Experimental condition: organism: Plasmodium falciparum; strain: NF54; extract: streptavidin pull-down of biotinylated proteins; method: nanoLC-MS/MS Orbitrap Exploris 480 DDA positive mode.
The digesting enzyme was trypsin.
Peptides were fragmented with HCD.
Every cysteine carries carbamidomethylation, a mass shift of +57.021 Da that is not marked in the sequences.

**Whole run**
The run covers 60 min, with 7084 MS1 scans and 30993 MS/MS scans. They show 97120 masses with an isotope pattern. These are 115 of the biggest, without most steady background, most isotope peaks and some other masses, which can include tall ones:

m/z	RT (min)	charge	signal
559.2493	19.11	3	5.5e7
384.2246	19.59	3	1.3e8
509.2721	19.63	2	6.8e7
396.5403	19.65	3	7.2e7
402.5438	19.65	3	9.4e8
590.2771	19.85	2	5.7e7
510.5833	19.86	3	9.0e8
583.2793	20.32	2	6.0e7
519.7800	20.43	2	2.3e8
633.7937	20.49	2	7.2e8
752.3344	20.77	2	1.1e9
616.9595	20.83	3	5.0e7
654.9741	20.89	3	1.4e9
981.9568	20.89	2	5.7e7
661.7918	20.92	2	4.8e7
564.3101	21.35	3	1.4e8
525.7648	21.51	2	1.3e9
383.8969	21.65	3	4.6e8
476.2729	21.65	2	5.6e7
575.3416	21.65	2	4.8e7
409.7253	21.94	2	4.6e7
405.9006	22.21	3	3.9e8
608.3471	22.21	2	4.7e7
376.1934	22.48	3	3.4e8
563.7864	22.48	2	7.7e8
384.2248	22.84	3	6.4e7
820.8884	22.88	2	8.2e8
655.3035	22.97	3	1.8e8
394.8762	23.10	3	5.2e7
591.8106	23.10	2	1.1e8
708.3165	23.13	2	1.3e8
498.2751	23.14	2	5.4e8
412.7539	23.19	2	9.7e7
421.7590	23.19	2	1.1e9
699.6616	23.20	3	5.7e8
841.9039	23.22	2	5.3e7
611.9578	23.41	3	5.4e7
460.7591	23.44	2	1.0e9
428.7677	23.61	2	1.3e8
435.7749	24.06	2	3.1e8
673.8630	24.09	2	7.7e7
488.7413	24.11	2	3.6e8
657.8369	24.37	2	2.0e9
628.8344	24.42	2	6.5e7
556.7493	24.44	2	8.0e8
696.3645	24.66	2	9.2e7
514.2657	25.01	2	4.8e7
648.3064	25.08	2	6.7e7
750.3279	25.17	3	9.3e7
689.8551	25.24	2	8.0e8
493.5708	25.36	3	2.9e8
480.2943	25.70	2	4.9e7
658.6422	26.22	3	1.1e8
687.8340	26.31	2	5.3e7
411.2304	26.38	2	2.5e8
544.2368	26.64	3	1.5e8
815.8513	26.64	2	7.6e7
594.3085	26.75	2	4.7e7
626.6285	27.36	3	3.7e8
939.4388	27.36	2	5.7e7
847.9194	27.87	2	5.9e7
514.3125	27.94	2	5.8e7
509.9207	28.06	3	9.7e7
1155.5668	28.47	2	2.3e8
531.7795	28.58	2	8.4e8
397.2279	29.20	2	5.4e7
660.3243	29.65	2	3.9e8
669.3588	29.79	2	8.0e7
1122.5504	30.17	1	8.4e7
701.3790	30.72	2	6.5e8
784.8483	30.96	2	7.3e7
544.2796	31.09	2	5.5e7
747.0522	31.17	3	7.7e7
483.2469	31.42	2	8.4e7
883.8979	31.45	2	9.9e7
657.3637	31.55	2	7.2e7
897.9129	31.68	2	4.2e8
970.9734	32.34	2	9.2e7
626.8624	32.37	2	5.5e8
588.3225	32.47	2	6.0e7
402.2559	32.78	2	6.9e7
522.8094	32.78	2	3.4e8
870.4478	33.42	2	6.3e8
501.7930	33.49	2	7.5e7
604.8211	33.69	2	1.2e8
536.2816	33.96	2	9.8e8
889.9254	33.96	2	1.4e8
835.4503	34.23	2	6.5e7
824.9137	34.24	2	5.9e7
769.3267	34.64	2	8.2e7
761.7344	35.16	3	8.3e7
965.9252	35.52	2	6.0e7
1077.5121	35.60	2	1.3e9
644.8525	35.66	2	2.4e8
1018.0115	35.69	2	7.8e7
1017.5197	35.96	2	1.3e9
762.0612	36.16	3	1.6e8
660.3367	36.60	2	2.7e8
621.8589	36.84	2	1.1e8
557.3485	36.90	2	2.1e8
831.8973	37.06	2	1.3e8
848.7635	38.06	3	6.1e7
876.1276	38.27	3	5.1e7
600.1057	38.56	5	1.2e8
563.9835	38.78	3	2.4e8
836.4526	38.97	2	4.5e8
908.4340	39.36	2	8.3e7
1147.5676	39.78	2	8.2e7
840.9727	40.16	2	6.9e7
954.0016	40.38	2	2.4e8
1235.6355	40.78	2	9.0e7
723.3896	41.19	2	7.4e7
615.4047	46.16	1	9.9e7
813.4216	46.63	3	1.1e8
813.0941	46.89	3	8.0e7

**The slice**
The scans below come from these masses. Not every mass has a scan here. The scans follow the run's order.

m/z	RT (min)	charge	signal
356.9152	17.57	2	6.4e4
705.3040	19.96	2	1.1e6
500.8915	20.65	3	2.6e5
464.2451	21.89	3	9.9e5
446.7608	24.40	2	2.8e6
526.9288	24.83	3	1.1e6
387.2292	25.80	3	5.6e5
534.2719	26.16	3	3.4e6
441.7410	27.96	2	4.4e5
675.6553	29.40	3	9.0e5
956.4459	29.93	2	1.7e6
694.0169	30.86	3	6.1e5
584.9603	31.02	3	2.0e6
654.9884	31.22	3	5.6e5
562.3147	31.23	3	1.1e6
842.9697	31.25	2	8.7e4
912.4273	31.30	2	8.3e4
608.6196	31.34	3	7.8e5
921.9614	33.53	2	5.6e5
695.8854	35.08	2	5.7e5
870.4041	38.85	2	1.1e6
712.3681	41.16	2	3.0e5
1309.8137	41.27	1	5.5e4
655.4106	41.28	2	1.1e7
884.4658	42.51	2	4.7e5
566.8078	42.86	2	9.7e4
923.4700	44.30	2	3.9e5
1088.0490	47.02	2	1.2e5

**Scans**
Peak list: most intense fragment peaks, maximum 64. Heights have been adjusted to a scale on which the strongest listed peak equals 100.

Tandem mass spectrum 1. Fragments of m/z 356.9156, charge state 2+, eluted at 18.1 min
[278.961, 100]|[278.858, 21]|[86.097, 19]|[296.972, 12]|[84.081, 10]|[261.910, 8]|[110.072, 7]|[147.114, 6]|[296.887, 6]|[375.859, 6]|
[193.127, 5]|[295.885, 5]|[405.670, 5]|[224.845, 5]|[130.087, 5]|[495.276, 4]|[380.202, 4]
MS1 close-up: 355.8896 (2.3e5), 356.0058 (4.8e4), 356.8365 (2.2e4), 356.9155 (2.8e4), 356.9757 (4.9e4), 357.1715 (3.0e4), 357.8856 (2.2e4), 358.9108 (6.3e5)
Fragment annotation: none
Rank 1: none found

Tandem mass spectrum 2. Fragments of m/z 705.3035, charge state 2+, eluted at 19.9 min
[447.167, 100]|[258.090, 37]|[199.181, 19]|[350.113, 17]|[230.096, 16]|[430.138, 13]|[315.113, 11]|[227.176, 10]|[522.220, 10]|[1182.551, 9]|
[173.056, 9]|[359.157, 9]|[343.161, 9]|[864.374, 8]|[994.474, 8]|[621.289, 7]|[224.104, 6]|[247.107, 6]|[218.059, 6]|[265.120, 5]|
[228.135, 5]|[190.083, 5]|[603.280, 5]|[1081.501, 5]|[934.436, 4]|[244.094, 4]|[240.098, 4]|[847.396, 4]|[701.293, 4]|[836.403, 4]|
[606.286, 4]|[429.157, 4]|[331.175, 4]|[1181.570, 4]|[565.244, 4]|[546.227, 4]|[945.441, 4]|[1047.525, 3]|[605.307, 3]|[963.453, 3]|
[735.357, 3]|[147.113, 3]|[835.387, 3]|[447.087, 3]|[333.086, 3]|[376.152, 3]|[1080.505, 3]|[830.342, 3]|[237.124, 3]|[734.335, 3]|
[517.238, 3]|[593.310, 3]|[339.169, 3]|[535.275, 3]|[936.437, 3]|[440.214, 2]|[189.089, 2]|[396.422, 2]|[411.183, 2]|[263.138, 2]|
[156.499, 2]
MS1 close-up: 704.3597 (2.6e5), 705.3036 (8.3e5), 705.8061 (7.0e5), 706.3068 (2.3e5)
Fragment annotation: y2 190.083, y3 350.113, y4 447.167, b2 265.120, b4 522.220, b5 621.289, b7 864.374, y2-NH3 173.056, y3-NH3 333.086, y4-H2O 429.157, y4-NH3 430.138, b2-H2O 247.107, b3-H2O 376.152, b5-H2O 603.280, b8-H2O 945.441, a2 237.124, internal CG 218.059, internal QV 228.135, internal PC-CO 230.096, internal QD 244.094, internal PC 258.090, internal PCG 315.113, internal VQD 343.161, internal TEQ 359.157, internal QDVP 440.214
Rank 1: YTEQVQDVPCGN
Certainty: 0.99

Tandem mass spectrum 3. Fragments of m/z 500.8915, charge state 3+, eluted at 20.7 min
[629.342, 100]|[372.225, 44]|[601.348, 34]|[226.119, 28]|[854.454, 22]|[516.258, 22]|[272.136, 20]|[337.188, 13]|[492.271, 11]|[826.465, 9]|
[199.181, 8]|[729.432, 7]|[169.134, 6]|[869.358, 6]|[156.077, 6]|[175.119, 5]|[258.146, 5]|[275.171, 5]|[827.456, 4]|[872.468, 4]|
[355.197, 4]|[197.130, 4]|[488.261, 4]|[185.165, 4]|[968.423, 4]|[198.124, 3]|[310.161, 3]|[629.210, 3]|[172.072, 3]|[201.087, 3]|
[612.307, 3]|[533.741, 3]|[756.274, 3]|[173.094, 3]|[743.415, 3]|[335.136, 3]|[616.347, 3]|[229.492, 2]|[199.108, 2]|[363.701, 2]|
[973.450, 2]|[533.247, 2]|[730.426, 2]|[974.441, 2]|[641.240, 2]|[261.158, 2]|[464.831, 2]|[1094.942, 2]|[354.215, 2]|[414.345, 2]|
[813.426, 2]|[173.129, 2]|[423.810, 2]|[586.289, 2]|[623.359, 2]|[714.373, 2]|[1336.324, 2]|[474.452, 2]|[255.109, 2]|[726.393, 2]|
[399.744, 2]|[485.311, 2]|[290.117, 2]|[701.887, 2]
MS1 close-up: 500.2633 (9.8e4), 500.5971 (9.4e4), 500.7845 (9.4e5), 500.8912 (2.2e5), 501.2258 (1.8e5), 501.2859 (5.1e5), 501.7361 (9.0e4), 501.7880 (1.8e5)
Fragment annotation: y1 156.077, y5 641.240, y6 756.274, y7 869.358, y8 968.423, y9^2 533.247, b2 172.072, b3 335.136
Rank 1: NGYTPVLDCHTSH
Certainty: 0.90

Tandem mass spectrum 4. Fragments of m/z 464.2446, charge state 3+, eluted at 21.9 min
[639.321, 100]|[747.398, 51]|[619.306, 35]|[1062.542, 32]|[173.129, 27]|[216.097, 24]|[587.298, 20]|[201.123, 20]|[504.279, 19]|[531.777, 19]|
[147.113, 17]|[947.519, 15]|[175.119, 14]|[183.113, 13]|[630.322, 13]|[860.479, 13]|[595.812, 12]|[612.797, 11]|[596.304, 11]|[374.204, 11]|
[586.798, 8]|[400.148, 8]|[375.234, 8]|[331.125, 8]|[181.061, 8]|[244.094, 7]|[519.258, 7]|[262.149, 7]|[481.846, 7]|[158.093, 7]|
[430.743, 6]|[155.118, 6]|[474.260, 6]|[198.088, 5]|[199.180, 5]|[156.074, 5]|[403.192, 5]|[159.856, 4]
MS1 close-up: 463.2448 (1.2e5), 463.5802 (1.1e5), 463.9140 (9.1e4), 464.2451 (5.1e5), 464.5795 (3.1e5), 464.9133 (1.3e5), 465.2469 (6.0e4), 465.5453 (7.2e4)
Fragment annotation: y1 175.119, y2 262.149, y3 375.234, y4 504.279, y5 619.306, y6 747.398, y6^2 374.204, y7 860.479, y7^2 430.743, y8 947.519, y8^2 474.260, y9 1062.542, y9^2 531.777, y10^2 595.812, y11^2 639.321, b2 201.123, y1-NH3 158.093, y10-H2O^2 586.798, y10-NH3^2 587.298, y11-H2O^2 630.322, b2-H2O 183.113, a2 173.129, internal SQ-H2O 198.088, internal SQ 216.097, internal QD 244.094, internal SQD 331.125
Rank 1: ISQDSIKDELSR
Certainty: 0.99

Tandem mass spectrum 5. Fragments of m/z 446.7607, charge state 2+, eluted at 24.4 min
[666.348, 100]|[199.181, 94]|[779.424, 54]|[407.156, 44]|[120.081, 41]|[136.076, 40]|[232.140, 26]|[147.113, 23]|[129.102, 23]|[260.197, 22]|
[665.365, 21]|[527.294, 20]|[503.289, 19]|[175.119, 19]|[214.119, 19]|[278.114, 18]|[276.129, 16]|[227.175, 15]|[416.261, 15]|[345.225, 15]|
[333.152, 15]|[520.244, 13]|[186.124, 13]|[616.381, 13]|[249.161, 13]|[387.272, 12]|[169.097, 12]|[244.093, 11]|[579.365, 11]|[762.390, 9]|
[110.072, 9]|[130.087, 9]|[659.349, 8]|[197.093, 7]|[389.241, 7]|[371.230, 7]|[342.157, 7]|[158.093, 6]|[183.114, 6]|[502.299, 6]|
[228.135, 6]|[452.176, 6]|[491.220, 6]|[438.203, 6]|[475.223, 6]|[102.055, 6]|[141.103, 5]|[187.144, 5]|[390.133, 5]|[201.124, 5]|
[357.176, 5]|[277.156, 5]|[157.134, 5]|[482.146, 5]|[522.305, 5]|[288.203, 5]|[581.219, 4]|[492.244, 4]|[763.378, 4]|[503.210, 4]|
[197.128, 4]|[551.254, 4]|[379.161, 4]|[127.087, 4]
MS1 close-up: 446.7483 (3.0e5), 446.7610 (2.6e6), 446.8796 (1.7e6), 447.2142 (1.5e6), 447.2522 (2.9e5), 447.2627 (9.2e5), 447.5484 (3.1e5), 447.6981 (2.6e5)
Fragment annotation: y1 147.113, y2 260.197, y3 389.241, y4 503.289, y5 666.348, y6 779.424, b2 227.175, y1-H2O 129.102, y1-NH3 130.087, y3-H2O 371.230, a2 199.181, internal NE 244.093, internal LY-CO 249.161, internal LY 277.156, internal YN 278.114, internal NEI 357.176, internal YNE 407.156, internal LYNE 520.244, Imm-E 102.055, Imm-Y 136.076
Rank 1: LLYNEIK
Certainty: 0.90
Other contenders: ILYNELK [0.05]
The I/L forms fit the peaks equally well.

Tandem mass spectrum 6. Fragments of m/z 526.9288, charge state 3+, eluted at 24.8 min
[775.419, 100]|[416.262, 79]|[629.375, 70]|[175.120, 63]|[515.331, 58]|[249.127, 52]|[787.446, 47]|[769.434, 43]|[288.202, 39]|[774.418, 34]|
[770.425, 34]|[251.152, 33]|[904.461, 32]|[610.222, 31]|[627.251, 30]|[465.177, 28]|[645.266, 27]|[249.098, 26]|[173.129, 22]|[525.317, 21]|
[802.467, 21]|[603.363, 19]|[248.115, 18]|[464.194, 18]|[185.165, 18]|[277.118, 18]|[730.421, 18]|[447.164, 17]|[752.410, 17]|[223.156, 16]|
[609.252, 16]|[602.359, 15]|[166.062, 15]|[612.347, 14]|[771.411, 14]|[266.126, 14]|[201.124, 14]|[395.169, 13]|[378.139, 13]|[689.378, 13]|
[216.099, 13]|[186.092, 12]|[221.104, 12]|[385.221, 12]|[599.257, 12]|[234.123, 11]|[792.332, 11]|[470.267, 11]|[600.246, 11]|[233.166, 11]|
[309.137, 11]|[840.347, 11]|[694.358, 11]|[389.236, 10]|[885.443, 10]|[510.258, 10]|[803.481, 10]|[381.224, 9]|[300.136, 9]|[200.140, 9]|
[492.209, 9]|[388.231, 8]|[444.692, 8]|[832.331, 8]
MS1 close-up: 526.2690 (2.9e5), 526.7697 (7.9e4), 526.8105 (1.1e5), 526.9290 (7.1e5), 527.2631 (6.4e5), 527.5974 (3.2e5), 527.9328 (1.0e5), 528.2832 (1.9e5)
Fragment annotation: y1 175.120, y2 288.202, y3 416.262, y4 515.331, y5 629.375, y6 730.421, y7 787.446, b2 266.126, b3 395.169, b5 645.266, b6 792.332, y5-NH3 612.347, y7-H2O 769.434, y7-NH3 770.425, y7-H2O^2 385.221, b2-H2O 248.115, b2-NH3 249.098, b3-NH3 378.139, b4-H2O 464.194, b4-NH3 465.177, b5-H2O 627.251, b7-NH3 832.331, internal TN 216.099
Rank 1: QHESYFGTNVQLR
Certainty: 0.99

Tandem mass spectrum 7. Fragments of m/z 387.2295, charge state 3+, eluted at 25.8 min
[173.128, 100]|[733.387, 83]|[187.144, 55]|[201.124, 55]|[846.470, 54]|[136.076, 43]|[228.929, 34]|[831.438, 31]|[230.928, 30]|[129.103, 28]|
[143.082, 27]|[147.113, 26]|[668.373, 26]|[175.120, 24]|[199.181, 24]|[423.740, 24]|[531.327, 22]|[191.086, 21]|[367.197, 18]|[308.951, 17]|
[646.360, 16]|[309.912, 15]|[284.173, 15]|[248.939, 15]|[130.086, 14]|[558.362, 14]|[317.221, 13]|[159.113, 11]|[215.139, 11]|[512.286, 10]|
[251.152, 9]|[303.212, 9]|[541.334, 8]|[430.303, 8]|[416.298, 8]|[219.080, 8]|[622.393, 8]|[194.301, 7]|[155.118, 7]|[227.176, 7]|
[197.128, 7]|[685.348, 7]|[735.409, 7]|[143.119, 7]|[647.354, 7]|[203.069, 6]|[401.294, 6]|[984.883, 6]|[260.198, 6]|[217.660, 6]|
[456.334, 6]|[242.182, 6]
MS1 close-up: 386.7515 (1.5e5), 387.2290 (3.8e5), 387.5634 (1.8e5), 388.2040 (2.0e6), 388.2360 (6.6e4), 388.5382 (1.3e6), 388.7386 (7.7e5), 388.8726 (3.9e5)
Fragment annotation: y1 147.113, y2 260.198, y3^2 187.144, y6 733.387, y6^2 367.197, y7 846.470, y7^2 423.740, b2 227.176, b5 541.334, y1-H2O 129.103, y1-NH3 130.086, a2 199.181
Rank 1: ILSINDMLLK
Certainty: 0.99

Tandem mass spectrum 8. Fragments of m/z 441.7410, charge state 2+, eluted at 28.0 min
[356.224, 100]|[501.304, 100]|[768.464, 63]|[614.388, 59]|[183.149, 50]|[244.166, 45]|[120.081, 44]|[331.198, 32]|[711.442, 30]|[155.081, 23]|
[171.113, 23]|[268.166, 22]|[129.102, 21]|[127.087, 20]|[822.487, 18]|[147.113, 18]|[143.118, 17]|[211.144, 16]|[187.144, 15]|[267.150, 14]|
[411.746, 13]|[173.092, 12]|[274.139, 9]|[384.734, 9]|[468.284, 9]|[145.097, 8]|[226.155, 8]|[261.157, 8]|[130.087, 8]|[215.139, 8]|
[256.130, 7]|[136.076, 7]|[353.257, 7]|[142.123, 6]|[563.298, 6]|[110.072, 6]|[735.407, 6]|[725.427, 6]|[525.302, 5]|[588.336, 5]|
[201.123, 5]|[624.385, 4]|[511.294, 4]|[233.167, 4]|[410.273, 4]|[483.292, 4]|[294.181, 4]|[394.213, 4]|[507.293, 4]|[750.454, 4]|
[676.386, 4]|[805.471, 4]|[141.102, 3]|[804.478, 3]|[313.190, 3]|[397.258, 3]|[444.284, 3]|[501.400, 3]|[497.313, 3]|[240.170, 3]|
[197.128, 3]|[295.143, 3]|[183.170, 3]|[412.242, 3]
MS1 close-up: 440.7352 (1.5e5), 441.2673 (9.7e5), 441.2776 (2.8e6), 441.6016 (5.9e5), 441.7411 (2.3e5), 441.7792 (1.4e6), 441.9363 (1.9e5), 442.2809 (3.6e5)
Fragment annotation: y1 147.113, y2 261.157, y5 588.336, y6 735.407, b2 295.143, b3 394.213, b4 507.293, y1-H2O 129.102, y1-NH3 130.087, a2 267.150, Imm-F 120.081
Rank 1: FFVIDNK
Certainty: 0.90
Probably mixed in: ITATLPTINHLK (3+), giving b2 215.139, y3 397.258, y5 624.385, y6 725.427, y7 822.487

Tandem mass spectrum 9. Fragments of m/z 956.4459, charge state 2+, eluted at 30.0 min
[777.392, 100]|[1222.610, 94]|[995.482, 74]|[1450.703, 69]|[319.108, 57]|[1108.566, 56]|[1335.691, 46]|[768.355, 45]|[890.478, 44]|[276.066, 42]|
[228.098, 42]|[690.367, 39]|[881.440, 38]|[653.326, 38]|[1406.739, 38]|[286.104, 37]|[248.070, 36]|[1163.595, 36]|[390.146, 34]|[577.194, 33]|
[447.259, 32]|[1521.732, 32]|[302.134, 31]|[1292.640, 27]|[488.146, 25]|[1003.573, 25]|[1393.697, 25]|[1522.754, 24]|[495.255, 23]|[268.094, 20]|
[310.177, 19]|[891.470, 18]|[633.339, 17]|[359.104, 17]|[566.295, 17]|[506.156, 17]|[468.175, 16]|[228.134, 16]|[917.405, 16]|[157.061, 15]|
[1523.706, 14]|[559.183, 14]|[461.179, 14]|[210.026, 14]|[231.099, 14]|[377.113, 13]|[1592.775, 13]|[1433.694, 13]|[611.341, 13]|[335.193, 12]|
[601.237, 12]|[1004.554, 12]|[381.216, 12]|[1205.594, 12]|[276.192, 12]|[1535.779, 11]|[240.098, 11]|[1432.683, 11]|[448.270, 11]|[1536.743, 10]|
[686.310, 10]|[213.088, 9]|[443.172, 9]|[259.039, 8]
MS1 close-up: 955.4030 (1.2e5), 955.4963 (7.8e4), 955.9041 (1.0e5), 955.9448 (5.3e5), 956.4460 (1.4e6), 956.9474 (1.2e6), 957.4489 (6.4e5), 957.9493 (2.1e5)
Fragment annotation: y2 310.177, y3 381.216, y4 495.255, y5 566.295, y6 653.326, y7 768.355, y8 881.440, y9 995.482, y10 1108.566, y11 1222.610, y12 1335.691, y13 1406.739, y14 1535.779, b2 276.066, b3 377.113, b4 506.156, b5 577.194, b8 917.405, y11-NH3 1205.594, b3-H2O 359.104, b4-H2O 488.146, b5-H2O 559.183, a2 248.070, internal TE-H2O 213.088, internal LN 228.134, internal TE 231.099, internal TEA 302.134
Rank 1: DCTEALNLNIDSANAYK
Certainty: 0.99

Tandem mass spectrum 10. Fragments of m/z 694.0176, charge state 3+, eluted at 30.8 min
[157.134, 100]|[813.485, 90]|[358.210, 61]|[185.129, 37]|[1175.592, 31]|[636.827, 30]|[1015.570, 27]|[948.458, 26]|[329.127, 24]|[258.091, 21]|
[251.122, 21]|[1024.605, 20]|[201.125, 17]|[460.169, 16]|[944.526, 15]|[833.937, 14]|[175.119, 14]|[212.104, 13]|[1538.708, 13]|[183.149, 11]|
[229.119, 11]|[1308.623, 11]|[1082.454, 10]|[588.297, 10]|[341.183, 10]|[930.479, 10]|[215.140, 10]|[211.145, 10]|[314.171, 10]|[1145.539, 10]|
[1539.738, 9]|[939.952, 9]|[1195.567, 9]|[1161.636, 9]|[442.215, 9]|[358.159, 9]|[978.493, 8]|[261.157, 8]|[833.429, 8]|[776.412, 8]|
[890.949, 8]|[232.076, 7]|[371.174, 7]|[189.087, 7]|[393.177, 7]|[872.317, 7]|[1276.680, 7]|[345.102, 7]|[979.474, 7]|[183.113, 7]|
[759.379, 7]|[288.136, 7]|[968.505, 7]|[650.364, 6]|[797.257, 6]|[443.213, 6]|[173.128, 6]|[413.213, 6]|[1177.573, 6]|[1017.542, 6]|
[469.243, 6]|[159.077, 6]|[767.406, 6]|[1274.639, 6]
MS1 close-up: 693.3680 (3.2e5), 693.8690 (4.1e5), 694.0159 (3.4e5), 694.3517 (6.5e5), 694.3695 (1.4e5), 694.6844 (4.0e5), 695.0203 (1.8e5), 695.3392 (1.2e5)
Fragment annotation: y2 261.157, y3 358.210, y5 588.297, y9 1024.605, y11 1276.680, y13^2 776.412, y14^2 833.429, y15^2 890.949, y16^2 948.458, b2 185.129, y3-NH3 341.183, y4-H2O 469.243, y13-H2O^2 767.406, y16-NH3^2 939.952, a2 157.134, internal DDN 345.102, y14^2 13C 833.937
Rank 1: ALDDNFQDHPILLTEPNK
Certainty: 0.99

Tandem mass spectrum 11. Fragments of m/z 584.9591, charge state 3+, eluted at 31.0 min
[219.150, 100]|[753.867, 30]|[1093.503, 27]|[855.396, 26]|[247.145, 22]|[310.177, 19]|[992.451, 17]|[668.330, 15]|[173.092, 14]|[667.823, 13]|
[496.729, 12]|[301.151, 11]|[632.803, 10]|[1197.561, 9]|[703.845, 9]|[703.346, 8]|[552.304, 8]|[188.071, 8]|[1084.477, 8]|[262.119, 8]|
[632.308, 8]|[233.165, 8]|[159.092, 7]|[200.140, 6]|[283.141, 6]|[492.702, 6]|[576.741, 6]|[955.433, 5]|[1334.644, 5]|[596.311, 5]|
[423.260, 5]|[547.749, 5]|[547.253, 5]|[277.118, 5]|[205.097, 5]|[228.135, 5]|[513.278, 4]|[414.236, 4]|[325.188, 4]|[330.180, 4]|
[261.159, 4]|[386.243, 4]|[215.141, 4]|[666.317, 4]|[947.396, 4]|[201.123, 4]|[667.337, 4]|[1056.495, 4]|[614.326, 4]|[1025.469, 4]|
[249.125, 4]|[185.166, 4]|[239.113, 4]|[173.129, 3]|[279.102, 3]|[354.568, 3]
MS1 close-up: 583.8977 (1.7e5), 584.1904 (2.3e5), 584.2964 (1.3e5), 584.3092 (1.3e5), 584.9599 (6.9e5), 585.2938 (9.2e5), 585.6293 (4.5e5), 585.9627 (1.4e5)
Fragment annotation: y2 310.177, y3 423.260, y4 552.304, y5 667.337, y7 855.396, y8 992.451, y8^2 496.729, y9 1093.503, y9^2 547.253, y11^2 632.308, y12 1334.644, y12^2 667.823, y13^2 703.346, y14^2 753.867, b2 247.145, b3-H2O 330.180, a2 219.150, internal TA 173.092, internal VT-CO 173.129, internal VT 201.123, internal IT 215.141, internal TH 239.113, internal TAAG 301.151, y12^2 13C 668.330, y13^2 13C 703.845
Rank 1: FVTAAGITHGMDELYK
Certainty: 0.99

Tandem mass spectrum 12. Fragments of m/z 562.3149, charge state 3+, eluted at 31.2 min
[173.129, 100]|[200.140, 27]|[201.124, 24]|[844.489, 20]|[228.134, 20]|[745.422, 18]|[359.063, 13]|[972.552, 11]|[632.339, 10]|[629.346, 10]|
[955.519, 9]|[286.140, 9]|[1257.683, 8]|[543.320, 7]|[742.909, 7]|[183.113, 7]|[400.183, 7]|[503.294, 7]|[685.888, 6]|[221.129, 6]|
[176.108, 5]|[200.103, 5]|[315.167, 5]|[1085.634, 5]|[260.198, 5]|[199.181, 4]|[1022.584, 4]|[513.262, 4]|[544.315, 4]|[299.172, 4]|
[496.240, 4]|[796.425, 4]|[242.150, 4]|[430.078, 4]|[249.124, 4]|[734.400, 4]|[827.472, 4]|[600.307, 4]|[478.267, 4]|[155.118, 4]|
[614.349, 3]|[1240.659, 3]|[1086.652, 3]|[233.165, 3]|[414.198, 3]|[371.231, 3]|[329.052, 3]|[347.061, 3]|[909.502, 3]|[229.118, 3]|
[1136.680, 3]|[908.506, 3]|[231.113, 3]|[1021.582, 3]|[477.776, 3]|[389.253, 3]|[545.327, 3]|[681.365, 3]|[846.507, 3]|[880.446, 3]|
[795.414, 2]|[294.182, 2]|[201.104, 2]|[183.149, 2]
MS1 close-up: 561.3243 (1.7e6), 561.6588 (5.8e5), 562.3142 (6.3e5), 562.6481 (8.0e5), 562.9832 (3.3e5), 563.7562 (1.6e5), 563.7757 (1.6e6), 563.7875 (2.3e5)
Fragment annotation: y3 389.253, y4 503.294, y5 632.339, y6 745.422, y7 844.489, y8 972.552, y9 1085.634, y9^2 543.320, y11 1257.683, y11^2 629.346, y12^2 685.888, y13^2 742.909, b2 201.124, b3 315.167, y7-NH3 827.472, y8-NH3 955.519, y8-H2O^2 477.776, y8-NH3^2 478.267, y11-NH3 1240.659, y13-NH3^2 734.400, b2-H2O 183.113, a2 173.129, internal LN-CO 200.140, internal LN 228.134, internal DI 229.118, internal IQ 242.150, internal LGD 286.140, internal NLGD 400.183, internal GDIQ 414.198
Rank 1: SLNLGDIQVLENNKK
Certainty: 0.99

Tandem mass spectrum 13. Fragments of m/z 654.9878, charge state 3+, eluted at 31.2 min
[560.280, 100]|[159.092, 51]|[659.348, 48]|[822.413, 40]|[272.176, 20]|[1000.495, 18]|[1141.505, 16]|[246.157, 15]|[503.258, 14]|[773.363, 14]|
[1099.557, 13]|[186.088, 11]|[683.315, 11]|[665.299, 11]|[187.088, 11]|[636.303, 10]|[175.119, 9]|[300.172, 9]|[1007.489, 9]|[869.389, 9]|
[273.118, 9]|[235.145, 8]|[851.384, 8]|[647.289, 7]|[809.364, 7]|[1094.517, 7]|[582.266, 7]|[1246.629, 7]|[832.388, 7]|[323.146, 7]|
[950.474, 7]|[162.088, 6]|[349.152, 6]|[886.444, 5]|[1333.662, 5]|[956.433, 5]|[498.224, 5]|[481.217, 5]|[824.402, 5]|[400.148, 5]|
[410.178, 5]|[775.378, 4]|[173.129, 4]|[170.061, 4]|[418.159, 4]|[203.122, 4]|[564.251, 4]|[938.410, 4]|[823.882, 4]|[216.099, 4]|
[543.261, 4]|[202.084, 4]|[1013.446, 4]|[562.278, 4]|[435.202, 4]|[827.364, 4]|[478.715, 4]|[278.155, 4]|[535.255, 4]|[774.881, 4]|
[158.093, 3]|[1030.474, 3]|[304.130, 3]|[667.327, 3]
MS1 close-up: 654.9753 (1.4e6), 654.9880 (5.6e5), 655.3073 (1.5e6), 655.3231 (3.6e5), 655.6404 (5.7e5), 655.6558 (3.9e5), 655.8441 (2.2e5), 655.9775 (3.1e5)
Fragment annotation: y2 278.155, y4 535.255, y5 636.303, y6 773.363, y7 886.444, y8 1000.495, y9 1099.557, y10 1246.629, y11 1333.662, y11^2 667.327, y13^2 774.881, y14^2 832.388, b2 300.172, y14-NH3^2 823.882, a2 272.176, internal NSF 349.152, internal DTNS 418.159, Imm-W 159.092, y13^2 13C 775.378
Rank 1: IWDTNSFVNLHTEQMK
Certainty: 0.98

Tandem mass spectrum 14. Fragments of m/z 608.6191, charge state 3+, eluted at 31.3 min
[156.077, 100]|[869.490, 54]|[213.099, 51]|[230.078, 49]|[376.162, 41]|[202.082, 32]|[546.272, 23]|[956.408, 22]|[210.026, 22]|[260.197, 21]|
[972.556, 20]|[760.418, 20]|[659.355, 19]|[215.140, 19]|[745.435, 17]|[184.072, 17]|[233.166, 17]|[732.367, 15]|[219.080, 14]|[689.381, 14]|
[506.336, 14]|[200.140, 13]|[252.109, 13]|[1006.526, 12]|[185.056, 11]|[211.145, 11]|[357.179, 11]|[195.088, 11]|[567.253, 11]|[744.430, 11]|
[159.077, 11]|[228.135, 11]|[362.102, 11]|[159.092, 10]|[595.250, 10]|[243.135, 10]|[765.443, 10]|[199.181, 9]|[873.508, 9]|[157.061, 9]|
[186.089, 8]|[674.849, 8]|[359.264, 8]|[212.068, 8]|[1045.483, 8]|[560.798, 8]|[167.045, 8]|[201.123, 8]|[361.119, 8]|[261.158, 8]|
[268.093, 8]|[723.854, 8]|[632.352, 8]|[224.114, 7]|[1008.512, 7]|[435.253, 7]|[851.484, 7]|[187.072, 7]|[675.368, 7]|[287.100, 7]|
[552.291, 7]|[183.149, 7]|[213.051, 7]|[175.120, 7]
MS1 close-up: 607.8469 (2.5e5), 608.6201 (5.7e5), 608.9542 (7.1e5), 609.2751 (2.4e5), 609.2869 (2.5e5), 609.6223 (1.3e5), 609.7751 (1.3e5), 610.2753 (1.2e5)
Fragment annotation: y1 156.077, y2 213.099, y3 376.162, y5 546.272, y6 659.355, y8 869.490, y8^2 435.253, y10^2 560.798, y12^2 674.849, y13^2 732.367, b2 230.078, b3 361.119, y2-H2O 195.088, y10-NH3^2 552.291, y13-NH3^2 723.854, b2-H2O 212.068, b2-NH3 213.051, a2 202.082, internal PL-CO 183.149, internal IN-CO 200.140, internal PL 211.145, internal NH-CO 224.114, internal IN 228.135, internal NH 252.109, internal DMD 362.102
Rank 1: NDMDDINHPLIGIYGH
Certainty: 0.99

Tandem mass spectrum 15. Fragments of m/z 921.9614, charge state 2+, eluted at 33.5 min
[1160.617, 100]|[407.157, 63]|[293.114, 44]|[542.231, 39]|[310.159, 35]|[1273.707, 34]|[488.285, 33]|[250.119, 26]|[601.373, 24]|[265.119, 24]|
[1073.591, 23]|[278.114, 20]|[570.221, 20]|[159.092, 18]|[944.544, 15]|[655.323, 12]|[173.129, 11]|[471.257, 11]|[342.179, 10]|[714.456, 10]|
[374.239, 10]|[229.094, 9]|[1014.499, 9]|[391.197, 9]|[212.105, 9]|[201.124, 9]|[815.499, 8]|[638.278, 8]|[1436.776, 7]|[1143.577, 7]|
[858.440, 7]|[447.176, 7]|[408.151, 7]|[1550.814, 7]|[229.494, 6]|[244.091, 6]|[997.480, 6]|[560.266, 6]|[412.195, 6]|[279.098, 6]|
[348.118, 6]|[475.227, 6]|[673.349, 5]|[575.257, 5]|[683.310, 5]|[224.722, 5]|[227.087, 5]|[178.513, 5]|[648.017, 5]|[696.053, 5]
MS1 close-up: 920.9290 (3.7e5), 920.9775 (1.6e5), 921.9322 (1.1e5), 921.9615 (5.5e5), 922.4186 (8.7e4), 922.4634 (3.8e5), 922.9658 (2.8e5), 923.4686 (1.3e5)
Fragment annotation: y3 374.239, y4 488.285, y5 601.373, y6 714.456, y7 815.499, y8 944.544, y9 1073.591, y10 1160.617, y11 1273.707, y12 1436.776, y13 1550.814, b2 293.114, b3 407.157, b4 570.221, b5 683.310, y4-NH3 471.257, y10-NH3 1143.577, a2 265.119, internal IS-CO 173.129, internal IS 201.124, internal NN 229.094, internal EN 244.091, internal NY-CO 250.119, internal NY 278.114, internal INN 342.179, internal NYI 391.197, internal SEET 447.176
Rank 1: YENYISEETIINNIK
Certainty: 0.99

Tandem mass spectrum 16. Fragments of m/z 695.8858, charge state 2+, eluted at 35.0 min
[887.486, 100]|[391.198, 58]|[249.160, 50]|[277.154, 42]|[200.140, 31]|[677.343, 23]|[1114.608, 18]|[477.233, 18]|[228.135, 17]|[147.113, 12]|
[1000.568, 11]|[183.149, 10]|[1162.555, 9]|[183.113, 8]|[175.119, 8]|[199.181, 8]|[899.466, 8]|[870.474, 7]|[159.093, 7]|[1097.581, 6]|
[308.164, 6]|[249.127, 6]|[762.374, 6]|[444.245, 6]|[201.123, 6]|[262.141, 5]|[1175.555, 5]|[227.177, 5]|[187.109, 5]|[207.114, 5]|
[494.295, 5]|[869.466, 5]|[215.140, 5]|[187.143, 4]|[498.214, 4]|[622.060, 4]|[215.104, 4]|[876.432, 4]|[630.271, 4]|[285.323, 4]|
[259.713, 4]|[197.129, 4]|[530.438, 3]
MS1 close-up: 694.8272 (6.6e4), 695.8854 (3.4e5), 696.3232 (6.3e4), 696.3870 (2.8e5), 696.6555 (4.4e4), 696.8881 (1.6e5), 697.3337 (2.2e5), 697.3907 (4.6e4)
Fragment annotation: y1 147.113, y2 262.141, y4 477.233, y6 677.343, y8 887.486, y8^2 444.245, y9 1000.568, y10 1114.608, b2 277.154, b3 391.198, y8-H2O 869.466, y10-NH3 1097.581, a2 249.160, internal IS-H2O 183.113, internal IT-CO 187.143, internal IT-H2O 197.129, internal LN-CO 200.140, internal IS 201.123, internal IT 215.140, internal LN 228.135
Rank 1: YLNLPISITNDK
Certainty: 0.99

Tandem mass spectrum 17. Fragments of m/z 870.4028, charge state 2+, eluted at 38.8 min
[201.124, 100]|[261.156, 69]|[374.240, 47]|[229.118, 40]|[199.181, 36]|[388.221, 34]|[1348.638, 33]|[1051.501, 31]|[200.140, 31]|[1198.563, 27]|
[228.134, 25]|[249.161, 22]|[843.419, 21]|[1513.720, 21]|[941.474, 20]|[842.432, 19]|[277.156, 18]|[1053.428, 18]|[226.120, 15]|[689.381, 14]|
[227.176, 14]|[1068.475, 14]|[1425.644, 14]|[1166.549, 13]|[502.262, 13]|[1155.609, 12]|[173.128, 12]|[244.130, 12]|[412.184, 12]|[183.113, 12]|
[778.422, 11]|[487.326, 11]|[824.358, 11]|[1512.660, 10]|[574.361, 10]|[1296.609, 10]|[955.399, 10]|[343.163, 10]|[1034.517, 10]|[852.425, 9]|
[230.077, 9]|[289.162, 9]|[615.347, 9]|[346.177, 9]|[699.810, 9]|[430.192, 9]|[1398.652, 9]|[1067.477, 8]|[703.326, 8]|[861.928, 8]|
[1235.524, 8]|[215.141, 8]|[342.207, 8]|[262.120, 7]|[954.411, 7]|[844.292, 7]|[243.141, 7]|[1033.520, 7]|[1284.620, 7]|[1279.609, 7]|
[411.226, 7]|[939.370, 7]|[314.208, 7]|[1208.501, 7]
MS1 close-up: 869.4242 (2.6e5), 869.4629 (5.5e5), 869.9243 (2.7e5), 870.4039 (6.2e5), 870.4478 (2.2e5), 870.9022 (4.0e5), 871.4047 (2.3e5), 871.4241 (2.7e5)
Fragment annotation: none
Rank 1: no confident match
Some peaks fit a peptide that may have been co-isolated: LLDNETLYYLNPSGK (2+), giving b2 227.176, y4 388.221, y5 502.262, y6 615.347, y8 941.474, y10 1155.609, y13 1513.720

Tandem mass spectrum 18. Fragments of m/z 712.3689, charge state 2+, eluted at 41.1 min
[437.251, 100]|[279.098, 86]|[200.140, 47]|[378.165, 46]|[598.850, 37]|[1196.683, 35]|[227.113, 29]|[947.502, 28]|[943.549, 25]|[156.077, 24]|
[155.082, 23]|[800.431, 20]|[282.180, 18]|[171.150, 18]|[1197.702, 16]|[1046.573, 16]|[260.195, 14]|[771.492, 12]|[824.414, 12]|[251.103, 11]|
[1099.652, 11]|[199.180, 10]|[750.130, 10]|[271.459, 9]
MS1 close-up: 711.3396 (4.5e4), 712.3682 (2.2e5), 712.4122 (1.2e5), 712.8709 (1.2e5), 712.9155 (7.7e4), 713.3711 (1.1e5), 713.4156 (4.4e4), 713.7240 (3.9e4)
Fragment annotation: y1 156.077, y2 227.113, y4 437.251, y7 800.431, y8 947.502, y9 1046.573, b2 279.098, b3 378.165, a2 251.103, internal PLA 282.180
Rank 1: YDVVFSYLPLAH
Certainty: 0.99

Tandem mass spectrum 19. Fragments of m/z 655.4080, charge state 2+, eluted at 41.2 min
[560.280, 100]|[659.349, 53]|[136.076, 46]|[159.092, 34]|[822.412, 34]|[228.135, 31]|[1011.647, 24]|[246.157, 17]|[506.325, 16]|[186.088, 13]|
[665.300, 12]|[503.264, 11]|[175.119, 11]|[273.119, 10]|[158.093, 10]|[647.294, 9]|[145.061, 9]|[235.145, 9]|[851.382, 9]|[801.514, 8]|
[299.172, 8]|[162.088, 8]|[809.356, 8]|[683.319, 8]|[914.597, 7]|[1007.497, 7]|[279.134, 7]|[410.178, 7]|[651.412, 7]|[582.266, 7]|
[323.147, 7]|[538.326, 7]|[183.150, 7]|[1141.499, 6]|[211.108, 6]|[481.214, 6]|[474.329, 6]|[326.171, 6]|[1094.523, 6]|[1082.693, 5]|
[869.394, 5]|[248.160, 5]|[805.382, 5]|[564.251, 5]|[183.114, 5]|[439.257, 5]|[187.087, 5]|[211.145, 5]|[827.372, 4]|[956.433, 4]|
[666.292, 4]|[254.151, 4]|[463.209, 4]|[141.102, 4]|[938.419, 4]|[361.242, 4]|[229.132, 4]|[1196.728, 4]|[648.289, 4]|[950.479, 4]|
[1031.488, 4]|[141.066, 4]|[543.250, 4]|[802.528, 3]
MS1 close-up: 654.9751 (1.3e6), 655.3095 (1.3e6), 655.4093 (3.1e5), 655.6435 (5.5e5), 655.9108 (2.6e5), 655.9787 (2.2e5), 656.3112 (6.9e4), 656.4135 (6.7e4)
Fragment annotation: y2 248.160, y3 361.242, y4 474.329, y7 801.514, y8 914.597, y9 1011.647, y9^2 506.325, y10 1082.693, y11 1196.728, b2 228.135, b3 299.172, b2-NH3 211.108
Rank 1: INAPIDLVLLTK
Certainty: 0.99
Probably mixed in: NAHSATTWSGQYVGGAEAR (3+), giving y1 175.119, b2 186.088, y2 246.157, b3 323.147, b4 410.178, b5 481.214, y6 560.280, b6 582.266, y7 659.349, y8 822.412, b8 869.394, y10 1007.497, y11 1094.523, b11 1141.499

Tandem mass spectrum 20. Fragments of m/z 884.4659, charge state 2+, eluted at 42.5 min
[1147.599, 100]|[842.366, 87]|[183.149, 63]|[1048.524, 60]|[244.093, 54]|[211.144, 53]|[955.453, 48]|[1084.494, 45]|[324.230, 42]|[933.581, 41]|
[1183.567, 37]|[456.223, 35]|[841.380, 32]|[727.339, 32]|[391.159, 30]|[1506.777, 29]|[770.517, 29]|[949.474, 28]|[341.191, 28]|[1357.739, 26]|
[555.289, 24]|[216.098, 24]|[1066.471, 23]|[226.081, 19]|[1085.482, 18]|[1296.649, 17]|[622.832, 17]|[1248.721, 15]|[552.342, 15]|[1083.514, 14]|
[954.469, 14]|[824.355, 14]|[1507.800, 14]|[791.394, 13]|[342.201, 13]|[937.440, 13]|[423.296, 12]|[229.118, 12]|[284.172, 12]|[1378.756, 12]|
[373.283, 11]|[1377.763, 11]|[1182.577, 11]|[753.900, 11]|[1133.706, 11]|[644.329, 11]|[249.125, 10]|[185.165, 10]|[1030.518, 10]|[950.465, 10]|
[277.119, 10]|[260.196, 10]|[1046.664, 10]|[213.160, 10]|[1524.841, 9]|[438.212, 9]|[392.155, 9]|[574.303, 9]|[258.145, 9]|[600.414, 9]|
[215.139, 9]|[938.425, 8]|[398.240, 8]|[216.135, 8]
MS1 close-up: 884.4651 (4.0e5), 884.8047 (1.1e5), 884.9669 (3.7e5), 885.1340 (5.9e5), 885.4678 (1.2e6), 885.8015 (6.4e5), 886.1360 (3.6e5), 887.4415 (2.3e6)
Fragment annotation: y2 260.196, y3 373.283, y5 600.414, y7 770.517, y8 933.581, y9 1046.664, y10 1133.706, y11 1248.721, y12 1377.763, y13 1524.841, b2 244.093, b3 391.159, y13-NH3 1507.800, b2-H2O 226.081, a2 216.098, internal GINL 398.240, y12 13C 1378.756
Rank 1: NEFEDSIYGINLLIK
Certainty: 0.99

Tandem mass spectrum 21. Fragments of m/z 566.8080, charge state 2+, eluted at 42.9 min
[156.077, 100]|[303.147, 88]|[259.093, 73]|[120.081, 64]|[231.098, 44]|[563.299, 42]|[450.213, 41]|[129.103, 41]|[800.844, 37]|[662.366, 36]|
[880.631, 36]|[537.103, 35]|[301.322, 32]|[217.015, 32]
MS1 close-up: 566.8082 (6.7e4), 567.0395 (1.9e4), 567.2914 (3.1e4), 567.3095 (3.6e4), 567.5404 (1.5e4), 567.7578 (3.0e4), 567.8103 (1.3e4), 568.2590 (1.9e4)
Fragment annotation: y1 156.077, y2 303.147, y3 450.213, y4 563.299, y5 662.366, b2 259.093, a2 231.098, Imm-F 120.081
Rank 1: EEVLVLFFH
Certainty: 0.99

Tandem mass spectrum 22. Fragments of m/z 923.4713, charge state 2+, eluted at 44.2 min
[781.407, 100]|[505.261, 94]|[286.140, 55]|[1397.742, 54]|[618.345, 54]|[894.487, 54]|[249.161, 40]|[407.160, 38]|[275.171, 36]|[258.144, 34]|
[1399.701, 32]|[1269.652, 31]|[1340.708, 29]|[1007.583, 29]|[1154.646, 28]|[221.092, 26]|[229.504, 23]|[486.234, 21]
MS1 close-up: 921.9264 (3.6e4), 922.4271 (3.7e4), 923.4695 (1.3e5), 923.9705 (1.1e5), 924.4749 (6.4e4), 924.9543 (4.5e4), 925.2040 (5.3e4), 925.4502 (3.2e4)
Fragment annotation: y2 275.171, y4 505.261, y5 618.345, y6 781.407, y7 894.487, y8 1007.583, y9 1154.646, y11 1340.708, y12 1397.742, b3 286.140, a3 258.144, internal YG 221.092
Rank 1: GDIYGADFLLYITEQK
Certainty: 0.99

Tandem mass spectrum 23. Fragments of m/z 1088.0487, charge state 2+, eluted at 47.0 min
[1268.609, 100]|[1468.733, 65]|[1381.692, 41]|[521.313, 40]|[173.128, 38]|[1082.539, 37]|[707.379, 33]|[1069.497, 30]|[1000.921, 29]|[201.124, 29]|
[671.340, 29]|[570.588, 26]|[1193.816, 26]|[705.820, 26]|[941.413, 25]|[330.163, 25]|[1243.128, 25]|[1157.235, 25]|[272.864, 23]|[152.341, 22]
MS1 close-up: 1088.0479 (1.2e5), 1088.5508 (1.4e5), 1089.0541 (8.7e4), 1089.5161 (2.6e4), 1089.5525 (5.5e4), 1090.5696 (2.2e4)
Fragment annotation: y4 521.313, y6 707.379, y9 1082.539, y11 1268.609, y12 1381.692, b2 201.124, b3 330.163, b13 1468.733, a2 173.128
Rank 1: TVEYTLSIGEFLDADNIFK
Certainty: 0.90

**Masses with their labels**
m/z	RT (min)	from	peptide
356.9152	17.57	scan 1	not assigned
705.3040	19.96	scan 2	YTEQVQDVPCGN
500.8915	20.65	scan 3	NGYTPVLDCHTSH
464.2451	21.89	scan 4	ISQDSIKDELSR
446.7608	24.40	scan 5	LLYNEIK
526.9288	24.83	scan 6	QHESYFGTNVQLR
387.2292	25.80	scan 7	ILSINDMLLK
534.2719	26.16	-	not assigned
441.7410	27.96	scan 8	FFVIDNK
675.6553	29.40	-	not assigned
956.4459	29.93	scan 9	DCTEALNLNIDSANAYK
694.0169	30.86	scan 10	ALDDNFQDHPILLTEPNK
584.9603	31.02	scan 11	FVTAAGITHGMDELYK
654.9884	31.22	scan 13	IWDTNSFVNLHTEQMK
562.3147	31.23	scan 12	SLNLGDIQVLENNKK
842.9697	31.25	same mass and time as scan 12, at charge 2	SLNLGDIQVLENNKK
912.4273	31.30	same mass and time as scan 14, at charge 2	NDMDDINHPLIGIYGH
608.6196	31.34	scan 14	NDMDDINHPLIGIYGH
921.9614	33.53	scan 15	YENYISEETIINNIK
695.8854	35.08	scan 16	YLNLPISITNDK
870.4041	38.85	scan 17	not assigned
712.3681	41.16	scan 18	YDVVFSYLPLAH
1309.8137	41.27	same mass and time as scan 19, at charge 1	INAPIDLVLLTK
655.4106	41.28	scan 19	INAPIDLVLLTK
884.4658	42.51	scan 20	NEFEDSIYGINLLIK
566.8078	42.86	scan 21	EEVLVLFFH
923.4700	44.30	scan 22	GDIYGADFLLYITEQK
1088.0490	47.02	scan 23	TVEYTLSIGEFLDADNIFK